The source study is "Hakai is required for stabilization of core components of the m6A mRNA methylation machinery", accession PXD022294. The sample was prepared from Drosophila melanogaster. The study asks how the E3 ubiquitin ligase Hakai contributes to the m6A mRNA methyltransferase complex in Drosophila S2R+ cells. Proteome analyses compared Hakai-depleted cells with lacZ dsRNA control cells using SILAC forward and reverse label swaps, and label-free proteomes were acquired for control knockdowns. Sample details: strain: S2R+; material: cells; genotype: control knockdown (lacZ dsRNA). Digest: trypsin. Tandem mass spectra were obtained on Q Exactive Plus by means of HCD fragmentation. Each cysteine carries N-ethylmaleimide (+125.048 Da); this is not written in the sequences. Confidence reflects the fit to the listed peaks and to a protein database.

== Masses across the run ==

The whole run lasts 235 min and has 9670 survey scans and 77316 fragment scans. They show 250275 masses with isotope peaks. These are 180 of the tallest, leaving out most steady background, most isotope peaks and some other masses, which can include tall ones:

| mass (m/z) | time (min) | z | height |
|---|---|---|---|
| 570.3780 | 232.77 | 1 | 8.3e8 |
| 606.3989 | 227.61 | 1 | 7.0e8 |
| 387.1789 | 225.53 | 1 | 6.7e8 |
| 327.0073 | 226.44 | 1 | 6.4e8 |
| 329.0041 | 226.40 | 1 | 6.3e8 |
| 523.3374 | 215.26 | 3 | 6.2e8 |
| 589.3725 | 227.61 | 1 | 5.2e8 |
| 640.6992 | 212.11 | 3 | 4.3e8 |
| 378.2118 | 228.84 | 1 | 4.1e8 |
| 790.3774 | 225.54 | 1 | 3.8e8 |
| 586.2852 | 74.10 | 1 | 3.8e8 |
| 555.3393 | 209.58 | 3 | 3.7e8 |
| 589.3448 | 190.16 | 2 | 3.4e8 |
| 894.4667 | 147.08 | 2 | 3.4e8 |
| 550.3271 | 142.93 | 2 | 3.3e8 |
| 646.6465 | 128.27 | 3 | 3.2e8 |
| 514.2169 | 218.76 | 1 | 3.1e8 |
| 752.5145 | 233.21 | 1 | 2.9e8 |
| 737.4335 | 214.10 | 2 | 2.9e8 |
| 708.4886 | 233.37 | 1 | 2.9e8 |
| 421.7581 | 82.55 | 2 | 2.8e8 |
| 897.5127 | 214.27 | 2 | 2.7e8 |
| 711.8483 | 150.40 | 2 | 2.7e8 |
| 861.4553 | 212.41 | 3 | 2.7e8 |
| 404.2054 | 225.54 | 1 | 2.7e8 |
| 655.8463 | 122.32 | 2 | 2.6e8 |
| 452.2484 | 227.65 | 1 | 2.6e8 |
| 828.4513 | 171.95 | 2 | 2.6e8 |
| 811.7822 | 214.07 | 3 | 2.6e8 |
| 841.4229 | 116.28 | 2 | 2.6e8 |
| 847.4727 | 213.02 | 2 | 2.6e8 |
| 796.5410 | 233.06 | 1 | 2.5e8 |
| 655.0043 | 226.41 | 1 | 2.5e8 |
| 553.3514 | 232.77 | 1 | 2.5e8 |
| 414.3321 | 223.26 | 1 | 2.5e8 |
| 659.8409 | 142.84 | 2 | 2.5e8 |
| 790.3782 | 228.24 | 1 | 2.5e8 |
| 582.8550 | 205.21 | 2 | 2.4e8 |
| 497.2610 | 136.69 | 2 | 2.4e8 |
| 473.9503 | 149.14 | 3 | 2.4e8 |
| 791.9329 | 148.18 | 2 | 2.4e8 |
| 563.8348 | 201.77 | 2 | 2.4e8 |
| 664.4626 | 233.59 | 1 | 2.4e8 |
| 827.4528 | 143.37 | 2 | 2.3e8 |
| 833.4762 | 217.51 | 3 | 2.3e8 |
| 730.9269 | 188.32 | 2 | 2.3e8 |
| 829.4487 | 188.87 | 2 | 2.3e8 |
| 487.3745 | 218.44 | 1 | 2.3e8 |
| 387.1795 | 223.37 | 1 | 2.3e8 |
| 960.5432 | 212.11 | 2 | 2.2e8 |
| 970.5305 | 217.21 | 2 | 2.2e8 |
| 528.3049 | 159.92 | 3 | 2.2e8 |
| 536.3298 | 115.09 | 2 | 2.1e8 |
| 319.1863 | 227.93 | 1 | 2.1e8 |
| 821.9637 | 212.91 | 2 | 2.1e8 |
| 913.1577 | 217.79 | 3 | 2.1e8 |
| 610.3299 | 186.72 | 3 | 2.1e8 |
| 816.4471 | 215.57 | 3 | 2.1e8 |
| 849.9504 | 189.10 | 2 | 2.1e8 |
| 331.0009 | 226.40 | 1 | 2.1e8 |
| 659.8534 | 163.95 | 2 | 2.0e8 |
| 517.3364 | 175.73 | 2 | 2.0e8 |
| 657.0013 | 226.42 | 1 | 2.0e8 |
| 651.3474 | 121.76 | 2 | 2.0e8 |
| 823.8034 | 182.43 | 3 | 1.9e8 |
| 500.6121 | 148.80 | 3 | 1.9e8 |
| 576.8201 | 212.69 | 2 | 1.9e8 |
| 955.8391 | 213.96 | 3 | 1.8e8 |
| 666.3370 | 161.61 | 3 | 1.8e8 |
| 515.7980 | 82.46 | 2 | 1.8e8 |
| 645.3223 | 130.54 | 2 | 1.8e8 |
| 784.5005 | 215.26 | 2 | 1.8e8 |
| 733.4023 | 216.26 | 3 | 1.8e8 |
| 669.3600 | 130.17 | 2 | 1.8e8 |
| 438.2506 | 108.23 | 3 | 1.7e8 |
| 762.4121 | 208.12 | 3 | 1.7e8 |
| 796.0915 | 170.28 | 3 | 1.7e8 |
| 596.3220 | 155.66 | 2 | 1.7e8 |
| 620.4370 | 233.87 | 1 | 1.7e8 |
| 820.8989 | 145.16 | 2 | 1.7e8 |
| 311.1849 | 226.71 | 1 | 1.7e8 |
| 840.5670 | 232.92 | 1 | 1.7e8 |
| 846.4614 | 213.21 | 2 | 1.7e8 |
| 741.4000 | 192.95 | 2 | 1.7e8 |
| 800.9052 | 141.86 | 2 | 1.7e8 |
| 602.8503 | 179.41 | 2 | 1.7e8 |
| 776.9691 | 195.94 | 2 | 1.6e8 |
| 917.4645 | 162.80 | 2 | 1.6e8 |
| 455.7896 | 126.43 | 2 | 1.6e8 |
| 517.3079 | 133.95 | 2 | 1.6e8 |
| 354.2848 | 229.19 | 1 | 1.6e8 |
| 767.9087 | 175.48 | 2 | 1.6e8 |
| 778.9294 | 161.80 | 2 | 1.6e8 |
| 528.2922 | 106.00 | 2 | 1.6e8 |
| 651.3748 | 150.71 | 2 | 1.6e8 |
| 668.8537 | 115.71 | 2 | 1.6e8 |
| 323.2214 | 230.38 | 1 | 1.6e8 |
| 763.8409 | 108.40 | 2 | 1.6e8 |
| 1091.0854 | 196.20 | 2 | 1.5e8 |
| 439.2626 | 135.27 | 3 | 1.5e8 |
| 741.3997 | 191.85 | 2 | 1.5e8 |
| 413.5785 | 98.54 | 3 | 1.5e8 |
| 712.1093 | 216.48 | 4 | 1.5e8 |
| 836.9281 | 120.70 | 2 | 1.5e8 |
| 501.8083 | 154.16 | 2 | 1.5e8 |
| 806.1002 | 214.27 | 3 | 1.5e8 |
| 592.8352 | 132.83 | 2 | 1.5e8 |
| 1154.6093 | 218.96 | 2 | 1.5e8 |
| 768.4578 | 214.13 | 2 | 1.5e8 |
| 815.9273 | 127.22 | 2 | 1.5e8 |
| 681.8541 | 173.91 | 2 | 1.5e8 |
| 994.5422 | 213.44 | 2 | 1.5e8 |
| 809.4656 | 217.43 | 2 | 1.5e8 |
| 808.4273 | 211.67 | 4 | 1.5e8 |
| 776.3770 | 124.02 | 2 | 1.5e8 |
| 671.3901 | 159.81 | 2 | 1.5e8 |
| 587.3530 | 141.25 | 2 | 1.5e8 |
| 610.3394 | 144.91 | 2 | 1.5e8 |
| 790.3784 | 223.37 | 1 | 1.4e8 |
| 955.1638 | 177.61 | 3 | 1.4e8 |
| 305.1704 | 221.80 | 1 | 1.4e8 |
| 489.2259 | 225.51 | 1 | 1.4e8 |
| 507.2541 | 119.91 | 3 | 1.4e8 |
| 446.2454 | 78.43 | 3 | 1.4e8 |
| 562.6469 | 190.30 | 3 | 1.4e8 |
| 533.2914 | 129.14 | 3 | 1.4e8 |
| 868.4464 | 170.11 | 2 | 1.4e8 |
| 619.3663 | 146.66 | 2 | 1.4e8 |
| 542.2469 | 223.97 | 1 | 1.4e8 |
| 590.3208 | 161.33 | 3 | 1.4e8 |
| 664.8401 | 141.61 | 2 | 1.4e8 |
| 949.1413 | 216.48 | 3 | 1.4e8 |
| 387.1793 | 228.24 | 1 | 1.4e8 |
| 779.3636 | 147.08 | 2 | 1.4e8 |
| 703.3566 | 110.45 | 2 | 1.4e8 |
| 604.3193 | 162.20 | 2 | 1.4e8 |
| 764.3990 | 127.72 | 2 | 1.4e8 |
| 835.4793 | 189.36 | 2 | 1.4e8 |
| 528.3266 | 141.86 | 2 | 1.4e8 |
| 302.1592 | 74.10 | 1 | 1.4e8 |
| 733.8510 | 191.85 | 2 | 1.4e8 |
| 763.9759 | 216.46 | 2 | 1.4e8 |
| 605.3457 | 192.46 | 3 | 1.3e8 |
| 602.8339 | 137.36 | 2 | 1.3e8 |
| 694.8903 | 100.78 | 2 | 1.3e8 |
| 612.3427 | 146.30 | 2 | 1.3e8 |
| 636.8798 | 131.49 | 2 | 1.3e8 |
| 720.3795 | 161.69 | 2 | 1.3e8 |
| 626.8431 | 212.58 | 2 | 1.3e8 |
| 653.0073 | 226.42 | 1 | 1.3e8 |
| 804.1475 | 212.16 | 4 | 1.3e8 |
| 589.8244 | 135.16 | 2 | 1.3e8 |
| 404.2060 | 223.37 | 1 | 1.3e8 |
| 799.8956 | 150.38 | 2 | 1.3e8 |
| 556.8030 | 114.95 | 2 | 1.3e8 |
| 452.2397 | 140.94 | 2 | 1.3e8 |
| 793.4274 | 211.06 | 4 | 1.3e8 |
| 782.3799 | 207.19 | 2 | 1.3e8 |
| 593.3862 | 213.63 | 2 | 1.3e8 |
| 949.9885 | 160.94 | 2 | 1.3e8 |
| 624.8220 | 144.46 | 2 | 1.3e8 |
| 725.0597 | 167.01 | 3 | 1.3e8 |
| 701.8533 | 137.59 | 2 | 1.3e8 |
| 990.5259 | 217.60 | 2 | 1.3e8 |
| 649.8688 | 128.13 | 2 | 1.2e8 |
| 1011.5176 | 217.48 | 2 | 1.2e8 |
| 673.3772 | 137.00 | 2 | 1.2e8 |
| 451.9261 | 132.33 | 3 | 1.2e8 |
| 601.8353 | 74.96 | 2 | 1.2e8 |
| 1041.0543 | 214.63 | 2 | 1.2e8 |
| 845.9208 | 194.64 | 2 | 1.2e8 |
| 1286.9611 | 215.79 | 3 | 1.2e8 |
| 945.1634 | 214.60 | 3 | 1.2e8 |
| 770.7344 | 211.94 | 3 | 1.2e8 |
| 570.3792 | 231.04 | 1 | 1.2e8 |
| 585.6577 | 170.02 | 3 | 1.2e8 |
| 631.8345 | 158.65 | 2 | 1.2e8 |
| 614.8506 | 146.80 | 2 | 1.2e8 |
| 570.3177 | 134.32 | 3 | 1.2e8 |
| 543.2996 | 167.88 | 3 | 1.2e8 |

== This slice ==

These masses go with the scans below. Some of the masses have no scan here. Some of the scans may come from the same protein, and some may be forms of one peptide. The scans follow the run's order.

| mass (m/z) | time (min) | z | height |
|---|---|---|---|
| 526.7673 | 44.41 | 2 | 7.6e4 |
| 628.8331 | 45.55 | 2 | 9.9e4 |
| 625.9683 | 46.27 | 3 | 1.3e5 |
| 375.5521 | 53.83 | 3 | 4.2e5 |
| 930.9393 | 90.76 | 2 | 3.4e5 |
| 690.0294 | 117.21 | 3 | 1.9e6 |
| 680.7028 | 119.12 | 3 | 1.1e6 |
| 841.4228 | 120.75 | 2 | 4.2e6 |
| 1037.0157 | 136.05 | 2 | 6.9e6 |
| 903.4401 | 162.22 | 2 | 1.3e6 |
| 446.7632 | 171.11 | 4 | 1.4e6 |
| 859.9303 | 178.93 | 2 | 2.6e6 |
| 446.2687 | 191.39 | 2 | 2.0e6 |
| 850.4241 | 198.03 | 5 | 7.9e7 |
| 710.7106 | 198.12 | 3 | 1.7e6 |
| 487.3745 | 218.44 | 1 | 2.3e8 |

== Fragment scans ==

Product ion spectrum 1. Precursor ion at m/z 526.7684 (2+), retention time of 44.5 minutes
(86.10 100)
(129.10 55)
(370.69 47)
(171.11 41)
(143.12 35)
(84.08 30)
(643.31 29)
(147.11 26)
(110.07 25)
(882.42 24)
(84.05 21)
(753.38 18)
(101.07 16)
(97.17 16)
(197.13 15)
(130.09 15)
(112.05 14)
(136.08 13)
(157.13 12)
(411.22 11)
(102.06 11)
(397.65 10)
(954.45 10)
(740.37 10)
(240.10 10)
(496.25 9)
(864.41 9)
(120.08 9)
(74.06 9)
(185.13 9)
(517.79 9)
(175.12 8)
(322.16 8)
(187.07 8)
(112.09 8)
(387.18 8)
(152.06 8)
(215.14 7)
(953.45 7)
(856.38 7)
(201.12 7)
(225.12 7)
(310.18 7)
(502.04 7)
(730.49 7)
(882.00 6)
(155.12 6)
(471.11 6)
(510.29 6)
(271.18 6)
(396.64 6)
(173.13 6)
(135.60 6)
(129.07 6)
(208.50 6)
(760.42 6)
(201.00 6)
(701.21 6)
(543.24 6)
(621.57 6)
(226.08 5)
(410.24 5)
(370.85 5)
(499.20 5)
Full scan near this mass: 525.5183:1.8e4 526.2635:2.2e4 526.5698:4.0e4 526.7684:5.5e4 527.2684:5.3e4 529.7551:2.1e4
Fragment ions: y1 +K at 147.11; y2 +Y at 310.18; y3 +T at 411.22; y4 +V at 510.29; y7 +GGE at 753.38; y8 +E at 882.42; y9 +A at 953.45; b2 +VA at 171.11; b6 at 543.24; y1-H2O at 129.10; y1-NH3 at 130.09; y8-H2O at 864.41; a2 at 143.12; T immonium at 74.06; E-H2O immonium at 84.05; K-NH3 immonium at 84.08; E immonium at 102.06; Y immonium at 136.08
Candidate: VAEGGEVTYK, probability 99%

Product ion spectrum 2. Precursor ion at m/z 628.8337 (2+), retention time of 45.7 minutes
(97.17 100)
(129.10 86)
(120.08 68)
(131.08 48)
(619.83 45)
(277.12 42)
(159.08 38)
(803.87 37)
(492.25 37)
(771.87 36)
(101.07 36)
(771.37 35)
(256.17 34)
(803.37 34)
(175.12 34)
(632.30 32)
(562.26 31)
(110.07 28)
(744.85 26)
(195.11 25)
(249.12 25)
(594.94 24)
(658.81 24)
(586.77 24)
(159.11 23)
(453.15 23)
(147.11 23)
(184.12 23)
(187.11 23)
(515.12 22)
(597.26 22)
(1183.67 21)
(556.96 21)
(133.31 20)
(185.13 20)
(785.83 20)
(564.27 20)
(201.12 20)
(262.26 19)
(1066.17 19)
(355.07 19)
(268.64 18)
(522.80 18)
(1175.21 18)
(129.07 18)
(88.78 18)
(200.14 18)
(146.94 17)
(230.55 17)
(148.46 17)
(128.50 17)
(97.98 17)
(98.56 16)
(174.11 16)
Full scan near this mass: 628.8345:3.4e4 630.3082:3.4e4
Fragment ions: nothing assigned
Candidate: no confident match

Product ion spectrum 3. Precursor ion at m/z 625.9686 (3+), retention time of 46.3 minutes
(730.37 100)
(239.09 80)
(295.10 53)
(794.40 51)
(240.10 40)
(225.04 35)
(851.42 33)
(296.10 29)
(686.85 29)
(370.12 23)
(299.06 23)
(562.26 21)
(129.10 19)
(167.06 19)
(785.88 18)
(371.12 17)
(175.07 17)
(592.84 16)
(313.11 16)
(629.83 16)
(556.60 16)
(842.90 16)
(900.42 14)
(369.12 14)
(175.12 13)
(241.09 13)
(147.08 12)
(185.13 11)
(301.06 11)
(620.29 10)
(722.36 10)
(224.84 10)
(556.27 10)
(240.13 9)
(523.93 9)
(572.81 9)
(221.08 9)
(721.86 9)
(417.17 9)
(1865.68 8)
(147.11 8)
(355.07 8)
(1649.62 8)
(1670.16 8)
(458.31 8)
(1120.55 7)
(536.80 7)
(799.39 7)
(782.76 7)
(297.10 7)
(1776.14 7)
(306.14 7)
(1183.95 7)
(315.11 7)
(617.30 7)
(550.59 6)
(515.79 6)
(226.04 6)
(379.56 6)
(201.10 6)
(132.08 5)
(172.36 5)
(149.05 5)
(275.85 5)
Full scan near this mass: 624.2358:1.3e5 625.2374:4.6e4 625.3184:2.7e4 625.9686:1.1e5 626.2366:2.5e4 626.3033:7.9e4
Fragment ions: y1 +R at 175.12; y4 +VAL at 458.31; y9^2 at 515.79; y10^2 +N at 572.81; y11^2 +N at 629.83; y12^2 +N at 686.85; y13^2 +S at 730.37; y14^2 +Q at 794.40; y15^2 +N at 851.42; b2 +SS at 175.07; b4 +NQ at 417.17; y13-NH3^2 at 721.86; y14-NH3^2 at 785.88; y15-NH3^2 at 842.90; a2 at 147.08; p-NH3^3 at 620.29; y13-NH3^2+i at 722.36
Candidate: SSNQSNNNRGETEVALR, probability 99%

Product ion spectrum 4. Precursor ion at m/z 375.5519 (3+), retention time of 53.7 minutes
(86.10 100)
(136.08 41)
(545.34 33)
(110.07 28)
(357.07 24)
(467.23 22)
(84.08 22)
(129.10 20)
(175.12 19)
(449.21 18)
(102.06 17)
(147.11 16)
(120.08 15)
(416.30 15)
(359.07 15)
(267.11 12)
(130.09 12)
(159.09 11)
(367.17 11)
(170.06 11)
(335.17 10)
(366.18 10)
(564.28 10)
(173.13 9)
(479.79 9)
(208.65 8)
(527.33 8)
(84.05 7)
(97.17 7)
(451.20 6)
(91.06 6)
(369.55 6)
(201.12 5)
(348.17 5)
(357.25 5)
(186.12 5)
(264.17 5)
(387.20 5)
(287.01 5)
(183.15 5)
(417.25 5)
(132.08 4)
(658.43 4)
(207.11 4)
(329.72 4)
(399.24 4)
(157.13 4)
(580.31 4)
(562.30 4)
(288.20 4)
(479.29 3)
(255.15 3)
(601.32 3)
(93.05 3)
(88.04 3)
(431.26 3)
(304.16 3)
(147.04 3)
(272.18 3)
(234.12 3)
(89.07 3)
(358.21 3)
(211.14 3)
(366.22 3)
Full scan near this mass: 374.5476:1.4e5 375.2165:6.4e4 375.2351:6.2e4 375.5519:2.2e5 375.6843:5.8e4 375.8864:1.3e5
Fragment ions: y1 +K at 147.11; y3 +LR at 416.30; y3^2 at 208.65; y4 +E at 545.34; y5 +I at 658.43; y5^2 at 329.72; b2 +HE at 267.11; b3 +V at 366.18; b4 +T at 467.23; b4^2 at 234.12; b5 +I at 580.31; y1-H2O at 129.10; y1-NH3 at 130.09; y4-H2O at 527.33; y4-H2O^2 at 264.17; b3-H2O at 348.17; b4-H2O at 449.21; b5-H2O at 562.30; p-H2O^3 at 369.55; internal VT-CO at 173.13; internal VT at 201.12; internal ELR at 399.24; E-H2O immonium at 84.05; K-NH3 immonium at 84.08; L/I immonium at 86.10; E immonium at 102.06; H immonium at 110.07
Candidate: HEVTIELRK, probability 99%

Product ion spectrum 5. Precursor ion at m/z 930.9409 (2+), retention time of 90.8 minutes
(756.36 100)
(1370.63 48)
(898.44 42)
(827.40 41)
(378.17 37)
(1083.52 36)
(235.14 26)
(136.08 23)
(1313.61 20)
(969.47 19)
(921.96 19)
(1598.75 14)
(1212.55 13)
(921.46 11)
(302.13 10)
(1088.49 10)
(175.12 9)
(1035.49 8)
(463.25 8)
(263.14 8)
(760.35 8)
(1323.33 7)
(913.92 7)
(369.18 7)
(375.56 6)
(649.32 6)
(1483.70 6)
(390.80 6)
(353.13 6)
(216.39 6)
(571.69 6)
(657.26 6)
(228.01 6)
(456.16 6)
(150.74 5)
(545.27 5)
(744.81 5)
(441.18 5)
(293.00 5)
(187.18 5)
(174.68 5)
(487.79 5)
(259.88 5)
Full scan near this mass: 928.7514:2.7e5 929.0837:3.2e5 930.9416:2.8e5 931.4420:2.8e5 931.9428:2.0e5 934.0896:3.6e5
Fragment ions: y3 +PAD at 302.13; y5 +SR at 545.27; y7 +PN at 756.36; y8 +A at 827.40; y9 +A at 898.44; y10 +A at 969.47; y11 +N at 1083.52; y12 +E at 1212.55; y13 +T at 1313.61; y14 +G at 1370.63; y15 +L at 1483.70; y16 +D at 1598.75; b2 +YV at 263.14; b3 +D at 378.17; b6 +LGT at 649.32; b7-H2O at 760.35; b11-NH3 at 1088.49; a2 at 235.14; Y immonium at 136.08
Candidate: YVDLGTENAAAPNSRPAD, probability 99%

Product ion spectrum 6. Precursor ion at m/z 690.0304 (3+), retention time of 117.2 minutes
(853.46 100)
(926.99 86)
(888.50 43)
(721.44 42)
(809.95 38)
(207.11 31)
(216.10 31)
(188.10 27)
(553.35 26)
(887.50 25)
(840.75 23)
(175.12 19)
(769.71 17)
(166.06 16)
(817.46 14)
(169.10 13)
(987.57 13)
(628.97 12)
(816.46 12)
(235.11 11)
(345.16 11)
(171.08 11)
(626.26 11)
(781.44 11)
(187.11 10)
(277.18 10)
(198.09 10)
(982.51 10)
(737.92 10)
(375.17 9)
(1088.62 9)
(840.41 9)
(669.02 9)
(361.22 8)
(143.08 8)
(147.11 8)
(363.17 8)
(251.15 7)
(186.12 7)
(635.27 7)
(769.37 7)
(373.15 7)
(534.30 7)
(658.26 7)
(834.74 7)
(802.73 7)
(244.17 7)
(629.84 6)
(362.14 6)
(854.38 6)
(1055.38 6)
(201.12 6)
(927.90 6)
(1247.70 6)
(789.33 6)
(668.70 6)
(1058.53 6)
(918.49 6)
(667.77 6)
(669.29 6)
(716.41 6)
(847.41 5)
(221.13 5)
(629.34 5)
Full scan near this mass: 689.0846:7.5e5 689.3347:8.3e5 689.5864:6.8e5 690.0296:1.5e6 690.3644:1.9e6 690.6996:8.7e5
Fragment ions: y1 +R at 175.12; y5 at 553.35; y5^2 at 277.18; y7 +PA at 721.44; y7^2 at 361.22; y13 at 1247.70; y15^2 +AR at 737.92; y16^2 +S at 781.44; y17^2 +G at 809.95; y18^2 +S at 853.46; y19^2 +F at 926.99; b2 +NT at 216.10; b3 +F at 363.17; y19-NH3^2 at 918.49; b2-H2O at 198.09; b3-H2O at 345.16; a2 at 188.10; internal PA at 169.10; internal FS-CO at 207.11; internal FS at 235.11
Candidate: NTFSGSARPFGGPAPAPAPIR, probability 90%

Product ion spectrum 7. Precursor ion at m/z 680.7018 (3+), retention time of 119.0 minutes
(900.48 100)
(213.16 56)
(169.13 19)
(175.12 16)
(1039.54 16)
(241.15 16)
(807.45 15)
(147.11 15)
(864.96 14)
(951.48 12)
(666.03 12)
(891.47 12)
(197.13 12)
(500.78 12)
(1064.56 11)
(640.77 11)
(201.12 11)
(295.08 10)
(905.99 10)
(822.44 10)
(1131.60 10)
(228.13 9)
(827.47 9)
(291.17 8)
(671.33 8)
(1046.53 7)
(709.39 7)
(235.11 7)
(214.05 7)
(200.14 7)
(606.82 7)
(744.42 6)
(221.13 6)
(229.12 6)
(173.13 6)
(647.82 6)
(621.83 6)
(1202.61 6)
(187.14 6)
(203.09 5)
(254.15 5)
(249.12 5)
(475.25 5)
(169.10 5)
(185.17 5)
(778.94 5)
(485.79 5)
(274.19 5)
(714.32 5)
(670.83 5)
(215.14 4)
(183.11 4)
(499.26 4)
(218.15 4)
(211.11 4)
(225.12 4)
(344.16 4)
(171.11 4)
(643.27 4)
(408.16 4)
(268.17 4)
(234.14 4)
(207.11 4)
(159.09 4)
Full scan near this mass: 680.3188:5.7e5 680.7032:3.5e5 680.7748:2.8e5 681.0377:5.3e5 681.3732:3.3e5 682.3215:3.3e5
Fragment ions: nothing assigned
Candidate: unknown

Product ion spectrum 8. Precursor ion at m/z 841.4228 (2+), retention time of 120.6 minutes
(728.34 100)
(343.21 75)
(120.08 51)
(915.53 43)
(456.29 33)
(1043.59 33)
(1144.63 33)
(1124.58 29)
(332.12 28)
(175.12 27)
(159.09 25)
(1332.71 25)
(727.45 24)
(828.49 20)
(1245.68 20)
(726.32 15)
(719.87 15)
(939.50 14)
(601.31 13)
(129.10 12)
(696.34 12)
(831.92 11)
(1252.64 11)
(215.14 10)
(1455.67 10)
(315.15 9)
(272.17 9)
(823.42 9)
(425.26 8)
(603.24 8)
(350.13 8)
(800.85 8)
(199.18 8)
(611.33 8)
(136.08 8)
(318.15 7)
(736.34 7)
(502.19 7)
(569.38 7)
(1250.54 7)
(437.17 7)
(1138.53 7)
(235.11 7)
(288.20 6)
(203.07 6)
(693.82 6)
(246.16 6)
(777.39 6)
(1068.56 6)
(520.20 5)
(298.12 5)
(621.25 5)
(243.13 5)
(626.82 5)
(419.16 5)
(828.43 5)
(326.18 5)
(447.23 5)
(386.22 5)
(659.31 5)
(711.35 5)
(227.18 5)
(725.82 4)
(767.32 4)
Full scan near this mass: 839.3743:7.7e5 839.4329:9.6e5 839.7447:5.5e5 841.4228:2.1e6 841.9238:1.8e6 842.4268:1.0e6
Fragment ions: y1 +R at 175.12; y2 +P at 272.17; y3 +N at 386.22; y5 +SQ at 601.31; y7 +NL at 828.43; y9 +YM[Oxidation] at 1138.53; y12 +PGY at 1455.67; y12^2 at 728.34; b2 +LL at 227.18; y12-CH4SO^2 at 696.34; a2 at 199.18; internal PGY at 318.15; Y immonium at 136.08
Candidate: LLPGYYM[Oxidation]NLSQNPR, probability 99%

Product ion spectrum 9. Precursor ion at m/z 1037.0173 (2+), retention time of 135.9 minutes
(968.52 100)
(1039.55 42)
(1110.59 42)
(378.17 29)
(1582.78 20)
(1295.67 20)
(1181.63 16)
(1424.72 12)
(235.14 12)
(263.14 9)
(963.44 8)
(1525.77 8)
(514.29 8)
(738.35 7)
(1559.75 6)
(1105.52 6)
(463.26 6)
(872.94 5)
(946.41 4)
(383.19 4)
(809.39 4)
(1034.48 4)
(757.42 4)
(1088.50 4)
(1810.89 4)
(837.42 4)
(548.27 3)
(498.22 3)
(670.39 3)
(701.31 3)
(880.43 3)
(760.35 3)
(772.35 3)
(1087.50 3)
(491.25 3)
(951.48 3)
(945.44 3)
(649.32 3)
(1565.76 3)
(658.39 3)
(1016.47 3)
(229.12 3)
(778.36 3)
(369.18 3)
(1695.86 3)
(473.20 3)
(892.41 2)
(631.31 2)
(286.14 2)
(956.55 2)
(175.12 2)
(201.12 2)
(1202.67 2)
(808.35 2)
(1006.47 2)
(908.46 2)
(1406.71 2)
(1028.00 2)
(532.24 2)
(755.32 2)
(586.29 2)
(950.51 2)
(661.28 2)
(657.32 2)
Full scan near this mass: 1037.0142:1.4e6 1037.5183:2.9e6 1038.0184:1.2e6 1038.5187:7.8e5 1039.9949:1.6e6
Relative to scan 5, this peptide measures about 212.15 Da heavier. Shared peaks include scan 5's b2, b3 and b6. Shifted by that mass: scan 5's y3 to 514.29 (y5 here), y5 to 757.42 (y7 here), y7 to 968.52 (y9 here), y8 to 1039.55 (y10 here), y9 to 1110.59 (y11 here).
Fragment ions: y5 at 514.29; y6 +R at 670.39; y7 +S at 757.42; y9 +PN at 968.52; y10 +A at 1039.55; y11 +A at 1110.59; y12 +A at 1181.63; y13 +N at 1295.67; y14 +E at 1424.72; y15 +T at 1525.77; y16 +G at 1582.78; y17 +L at 1695.86; y18 +D at 1810.89; b2 +YV at 263.14; b3 +D at 378.17; b4 +L at 491.25; b5 +G at 548.27; b6 +T at 649.32; b7 +E at 778.36; b8 +N at 892.41; b9 +A at 963.44; b10 +A at 1034.48; b11 +A at 1105.52; b15 at 1559.75; y9-H2O at 950.51; y14-H2O at 1406.71; y16-NH3 at 1565.76; b6-H2O at 631.31; b7-H2O at 760.35; b9-H2O at 945.44; b9-NH3 at 946.41; b10-H2O at 1016.47; b11-H2O at 1087.50; b11-NH3 at 1088.50; a2 at 235.14; a4 at 463.26; p-H2O^2 at 1028.00; internal DL-CO at 201.12; internal DL at 229.12; internal DLG at 286.14; internal PADV at 383.19
Candidate: YVDLGTENAAAPNSRPADVI, probability 99%

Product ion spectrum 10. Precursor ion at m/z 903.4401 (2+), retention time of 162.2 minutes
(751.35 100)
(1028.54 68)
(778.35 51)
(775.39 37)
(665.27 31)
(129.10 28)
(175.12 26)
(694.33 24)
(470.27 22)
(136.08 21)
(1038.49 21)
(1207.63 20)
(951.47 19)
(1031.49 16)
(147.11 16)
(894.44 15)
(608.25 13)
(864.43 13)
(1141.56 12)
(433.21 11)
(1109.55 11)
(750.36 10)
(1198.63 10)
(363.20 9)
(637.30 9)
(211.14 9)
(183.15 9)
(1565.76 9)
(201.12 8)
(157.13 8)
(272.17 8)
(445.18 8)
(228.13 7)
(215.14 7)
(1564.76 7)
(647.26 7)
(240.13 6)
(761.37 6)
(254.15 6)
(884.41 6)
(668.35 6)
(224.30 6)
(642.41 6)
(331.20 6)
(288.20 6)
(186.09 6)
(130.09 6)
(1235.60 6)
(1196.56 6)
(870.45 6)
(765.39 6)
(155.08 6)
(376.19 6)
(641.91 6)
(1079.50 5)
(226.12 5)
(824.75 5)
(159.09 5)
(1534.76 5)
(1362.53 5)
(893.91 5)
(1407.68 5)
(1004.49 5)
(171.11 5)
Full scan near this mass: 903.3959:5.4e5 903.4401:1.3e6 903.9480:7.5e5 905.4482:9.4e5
Fragment ions: y1 +R at 175.12; y3 +ST at 363.20; y7 at 775.39; y10 +PGV at 1028.54; y13^2 +HGL at 668.35; b4 at 608.25; b5 +G at 665.27; b6 +L at 778.35; b9 +PGV at 1031.49; b5-H2O at 647.26; a6 at 750.36; p-H2O^2 at 894.44; internal PGV at 254.15
Candidate: CLEHGLPGVPVTDSTR, probability 90%

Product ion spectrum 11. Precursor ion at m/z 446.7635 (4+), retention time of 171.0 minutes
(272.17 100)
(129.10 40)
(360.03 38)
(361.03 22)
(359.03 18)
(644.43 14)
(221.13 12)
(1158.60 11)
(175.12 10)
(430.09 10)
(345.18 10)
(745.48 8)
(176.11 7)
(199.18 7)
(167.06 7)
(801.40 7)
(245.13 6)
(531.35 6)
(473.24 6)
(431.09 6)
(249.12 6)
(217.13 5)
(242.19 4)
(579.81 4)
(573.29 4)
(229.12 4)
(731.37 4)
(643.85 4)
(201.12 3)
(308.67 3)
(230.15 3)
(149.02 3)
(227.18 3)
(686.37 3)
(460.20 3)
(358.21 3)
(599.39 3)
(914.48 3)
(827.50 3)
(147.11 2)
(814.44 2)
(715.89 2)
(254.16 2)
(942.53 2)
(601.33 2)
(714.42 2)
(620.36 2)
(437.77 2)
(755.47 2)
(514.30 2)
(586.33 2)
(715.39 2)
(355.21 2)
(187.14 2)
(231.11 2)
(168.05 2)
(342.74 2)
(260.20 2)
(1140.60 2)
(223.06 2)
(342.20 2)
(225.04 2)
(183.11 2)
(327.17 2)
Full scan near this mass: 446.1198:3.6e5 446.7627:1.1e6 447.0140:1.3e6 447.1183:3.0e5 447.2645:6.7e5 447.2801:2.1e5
Fragment ions: y1 +R at 175.12; y2 +P at 272.17; y5^2 +TKD at 308.67; y6 +D at 731.37; y12^2 at 715.39; b2 +IL at 227.18; b5 +KPF at 599.39; b7 +ID at 827.50; y2-H2O at 254.16; a2 at 199.18; internal DTK-H2O at 327.17; internal IDL at 342.20; internal DTK at 345.18; internal PFI at 358.21; internal DTKD at 460.20; internal PFID at 473.24; internal PFIDL at 586.33; y12^2+i at 715.89
Candidate: ILKPFIDLLDTKDPR, probability 99%

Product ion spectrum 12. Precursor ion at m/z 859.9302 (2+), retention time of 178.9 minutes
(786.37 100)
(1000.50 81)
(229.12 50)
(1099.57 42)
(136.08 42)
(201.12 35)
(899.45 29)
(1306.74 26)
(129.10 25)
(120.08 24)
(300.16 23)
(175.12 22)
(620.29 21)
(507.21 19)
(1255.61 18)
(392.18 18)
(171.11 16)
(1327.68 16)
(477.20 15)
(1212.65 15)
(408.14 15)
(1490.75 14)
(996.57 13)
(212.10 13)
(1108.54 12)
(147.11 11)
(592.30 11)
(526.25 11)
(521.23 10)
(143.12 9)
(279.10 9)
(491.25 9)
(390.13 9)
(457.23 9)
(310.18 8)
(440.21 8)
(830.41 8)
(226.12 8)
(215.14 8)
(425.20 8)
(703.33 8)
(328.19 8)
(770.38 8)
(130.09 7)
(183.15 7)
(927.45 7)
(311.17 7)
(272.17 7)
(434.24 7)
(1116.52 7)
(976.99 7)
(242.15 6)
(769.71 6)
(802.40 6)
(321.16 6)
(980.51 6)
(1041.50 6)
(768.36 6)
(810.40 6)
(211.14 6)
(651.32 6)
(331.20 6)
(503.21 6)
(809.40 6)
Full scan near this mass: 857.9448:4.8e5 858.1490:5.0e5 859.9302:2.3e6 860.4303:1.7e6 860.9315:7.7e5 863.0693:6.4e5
Fragment ions: y1 +K at 147.11; y2 +Y at 310.18; y3 +D at 425.20; y4 +T at 526.25; y6 +PY at 786.37; y7 +L at 899.45; y8 +T at 1000.50; y9 +V at 1099.57; y10 +L at 1212.65; y11 +D at 1327.68; y12 +Y at 1490.75; y13^2 +E at 810.40; b2 +VE at 229.12; b3 +Y at 392.18; b4 +D at 507.21; b5 +L at 620.29; y1-H2O at 129.10; y1-NH3 at 130.09; y6-H2O at 768.36; b7-H2O at 802.40; a2 at 201.12; a5 at 592.30; internal LP-CO at 183.15; internal LP at 211.14; internal TL at 215.14; internal YD at 279.10; internal DLV at 328.19; internal EYD-H2O at 390.13; internal EYD at 408.14; internal PYTD at 477.20; internal YDLV at 491.25; internal EYDL at 521.23; Y immonium at 136.08
Candidate: VEYDLVTLPYTDYK, probability 99%
Another precursor seems to contribute: AVEIPNVPVEIQVPSK [z=2] - b2 at 171.11; b3 at 300.16; y3 at 331.20; y9 at 996.57; y12 at 1306.74

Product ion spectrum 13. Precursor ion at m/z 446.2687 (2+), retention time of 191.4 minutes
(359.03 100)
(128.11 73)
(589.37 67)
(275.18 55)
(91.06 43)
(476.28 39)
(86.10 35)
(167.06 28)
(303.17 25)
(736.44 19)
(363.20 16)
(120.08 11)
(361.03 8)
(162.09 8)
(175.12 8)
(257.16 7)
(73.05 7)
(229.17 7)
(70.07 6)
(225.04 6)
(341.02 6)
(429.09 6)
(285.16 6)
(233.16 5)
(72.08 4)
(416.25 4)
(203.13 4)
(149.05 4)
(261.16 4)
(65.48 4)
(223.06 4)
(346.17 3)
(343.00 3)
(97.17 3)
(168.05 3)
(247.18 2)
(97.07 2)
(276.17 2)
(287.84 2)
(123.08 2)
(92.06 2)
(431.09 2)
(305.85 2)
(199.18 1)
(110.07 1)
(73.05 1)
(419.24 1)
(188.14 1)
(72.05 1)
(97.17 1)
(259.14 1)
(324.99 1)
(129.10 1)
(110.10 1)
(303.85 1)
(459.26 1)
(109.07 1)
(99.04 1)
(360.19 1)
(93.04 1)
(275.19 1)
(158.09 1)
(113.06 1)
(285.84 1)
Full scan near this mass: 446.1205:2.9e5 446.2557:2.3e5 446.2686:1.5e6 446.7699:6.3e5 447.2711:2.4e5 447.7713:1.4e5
Fragment ions: nothing assigned
Candidate: not identified

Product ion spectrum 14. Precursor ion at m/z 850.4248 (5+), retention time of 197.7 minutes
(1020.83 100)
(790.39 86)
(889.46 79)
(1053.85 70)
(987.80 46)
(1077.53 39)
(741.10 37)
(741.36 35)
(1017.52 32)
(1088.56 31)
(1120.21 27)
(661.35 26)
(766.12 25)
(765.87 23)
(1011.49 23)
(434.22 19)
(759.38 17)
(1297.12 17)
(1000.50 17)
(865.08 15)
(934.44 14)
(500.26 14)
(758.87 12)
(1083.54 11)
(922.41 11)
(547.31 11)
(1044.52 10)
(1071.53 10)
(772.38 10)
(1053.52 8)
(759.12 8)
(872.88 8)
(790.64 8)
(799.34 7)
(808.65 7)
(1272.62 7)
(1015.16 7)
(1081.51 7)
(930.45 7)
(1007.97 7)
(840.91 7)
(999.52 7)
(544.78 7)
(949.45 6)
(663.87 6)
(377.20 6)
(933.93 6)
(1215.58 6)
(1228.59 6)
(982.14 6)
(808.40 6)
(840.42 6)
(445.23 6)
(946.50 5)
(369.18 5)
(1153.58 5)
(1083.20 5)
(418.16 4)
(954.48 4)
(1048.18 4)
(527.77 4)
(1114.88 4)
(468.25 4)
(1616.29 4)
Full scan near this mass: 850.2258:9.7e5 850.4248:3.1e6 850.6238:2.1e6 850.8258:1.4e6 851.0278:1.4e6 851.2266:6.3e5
Fragment ions: nothing assigned
Candidate: none found
A peptide near this m/z would explain some peaks: SSNEVEDHRSEQQAFVKEELLHPVGDVVAQVENLGTEK [z=5] - y3 at 377.20; b4 at 418.16; y4 at 434.22; y5 at 547.31; y6 at 661.35; y7 at 790.39; y8 at 889.46; y9 at 1017.52; y10 at 1088.56

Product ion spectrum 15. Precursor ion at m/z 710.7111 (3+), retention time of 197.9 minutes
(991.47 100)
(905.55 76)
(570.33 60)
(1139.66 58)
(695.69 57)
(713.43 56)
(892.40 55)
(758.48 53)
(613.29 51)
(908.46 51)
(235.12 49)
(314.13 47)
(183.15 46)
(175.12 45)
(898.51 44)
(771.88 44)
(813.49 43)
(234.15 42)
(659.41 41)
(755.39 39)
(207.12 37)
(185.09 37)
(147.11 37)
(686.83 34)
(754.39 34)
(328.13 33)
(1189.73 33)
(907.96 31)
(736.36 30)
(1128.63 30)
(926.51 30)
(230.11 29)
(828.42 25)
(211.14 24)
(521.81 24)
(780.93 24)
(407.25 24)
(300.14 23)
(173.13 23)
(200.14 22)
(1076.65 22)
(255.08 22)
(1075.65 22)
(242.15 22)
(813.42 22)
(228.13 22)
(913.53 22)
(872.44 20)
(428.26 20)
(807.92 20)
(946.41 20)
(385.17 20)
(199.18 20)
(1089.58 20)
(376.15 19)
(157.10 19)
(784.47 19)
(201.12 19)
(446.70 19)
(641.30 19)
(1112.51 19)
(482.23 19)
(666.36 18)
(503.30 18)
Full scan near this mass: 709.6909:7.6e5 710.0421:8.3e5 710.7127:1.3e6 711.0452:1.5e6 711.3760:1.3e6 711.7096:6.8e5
Fragment ions: y1 +K at 147.11; y2 +S at 234.15; y6 at 659.41; y7 +V at 758.48; y8 +F at 905.55; y9^2 +H at 521.81; y10 +P at 1139.66; y10^2 at 570.33; y14^2 at 780.93; b2 +CV at 328.13; b7 at 892.40; b7^2 at 446.70; b8 +V at 991.47; b10^2 +PH at 613.29; b11^2 +F at 686.83; b12^2 +V at 736.36; b13^2 +A at 771.88; b14^2 +L at 828.42; a2 at 300.14
Candidate: CVIEHNAVPHFVALLQSK, probability 99%

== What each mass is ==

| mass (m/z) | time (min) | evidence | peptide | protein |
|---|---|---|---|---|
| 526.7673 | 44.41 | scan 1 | VAEGGEVTYK | sktl |
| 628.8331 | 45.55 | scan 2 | not assigned | - |
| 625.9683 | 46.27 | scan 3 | SSNQSNNNRGETEVALR | sktl |
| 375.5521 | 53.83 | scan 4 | HEVTIELRK | Pen |
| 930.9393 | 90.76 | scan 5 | YVDLGTENAAAPNSRPAD | Tango9 |
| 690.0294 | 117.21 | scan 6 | NTFSGSARPFGGPAPAPAPIR | bocks |
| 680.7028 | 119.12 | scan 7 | not assigned | - |
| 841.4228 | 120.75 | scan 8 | LLPGYYM[Oxidation]NLSQNPR | sktl |
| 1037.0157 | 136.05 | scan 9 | YVDLGTENAAAPNSRPADVI | Tango9 |
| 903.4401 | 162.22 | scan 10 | CLEHGLPGVPVTDSTR | bocks |
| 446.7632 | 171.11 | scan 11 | ILKPFIDLLDTKDPR | Pen |
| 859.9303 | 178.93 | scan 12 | VEYDLVTLPYTDYK | Tango9 |
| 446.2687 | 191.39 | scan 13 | not assigned | - |
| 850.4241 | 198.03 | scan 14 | not assigned | - |
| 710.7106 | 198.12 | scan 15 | CVIEHNAVPHFVALLQSK | Pen |
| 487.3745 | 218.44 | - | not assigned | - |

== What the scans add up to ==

- Scans 1, 3 and 8: 3 peptides of Phosphatidylinositol 4-phosphate 5-kinase type-1 sktl (sktl, Q9W2R3). These scans cover residues 143-152, 281-294 and 651-667 of its 792 residues.
- Scans 4, 11 and 15: 3 peptides of Importin subunit alpha (Pen, P52295). These scans cover residues 28-36, 150-167 and 411-425 of its 522 residues.
- Scans 5, 9 and 12: 3 peptides of LP09696p (Tango9, Q9VGF5). These scans cover residues 168-181 and 362-381 of its 381 residues.
- Scans 6 and 10: 2 peptides of LEM domain-containing protein Bocksbeutel (bocks, Q709R6). These scans cover residues 19-34 and 254-274 of its 399 residues.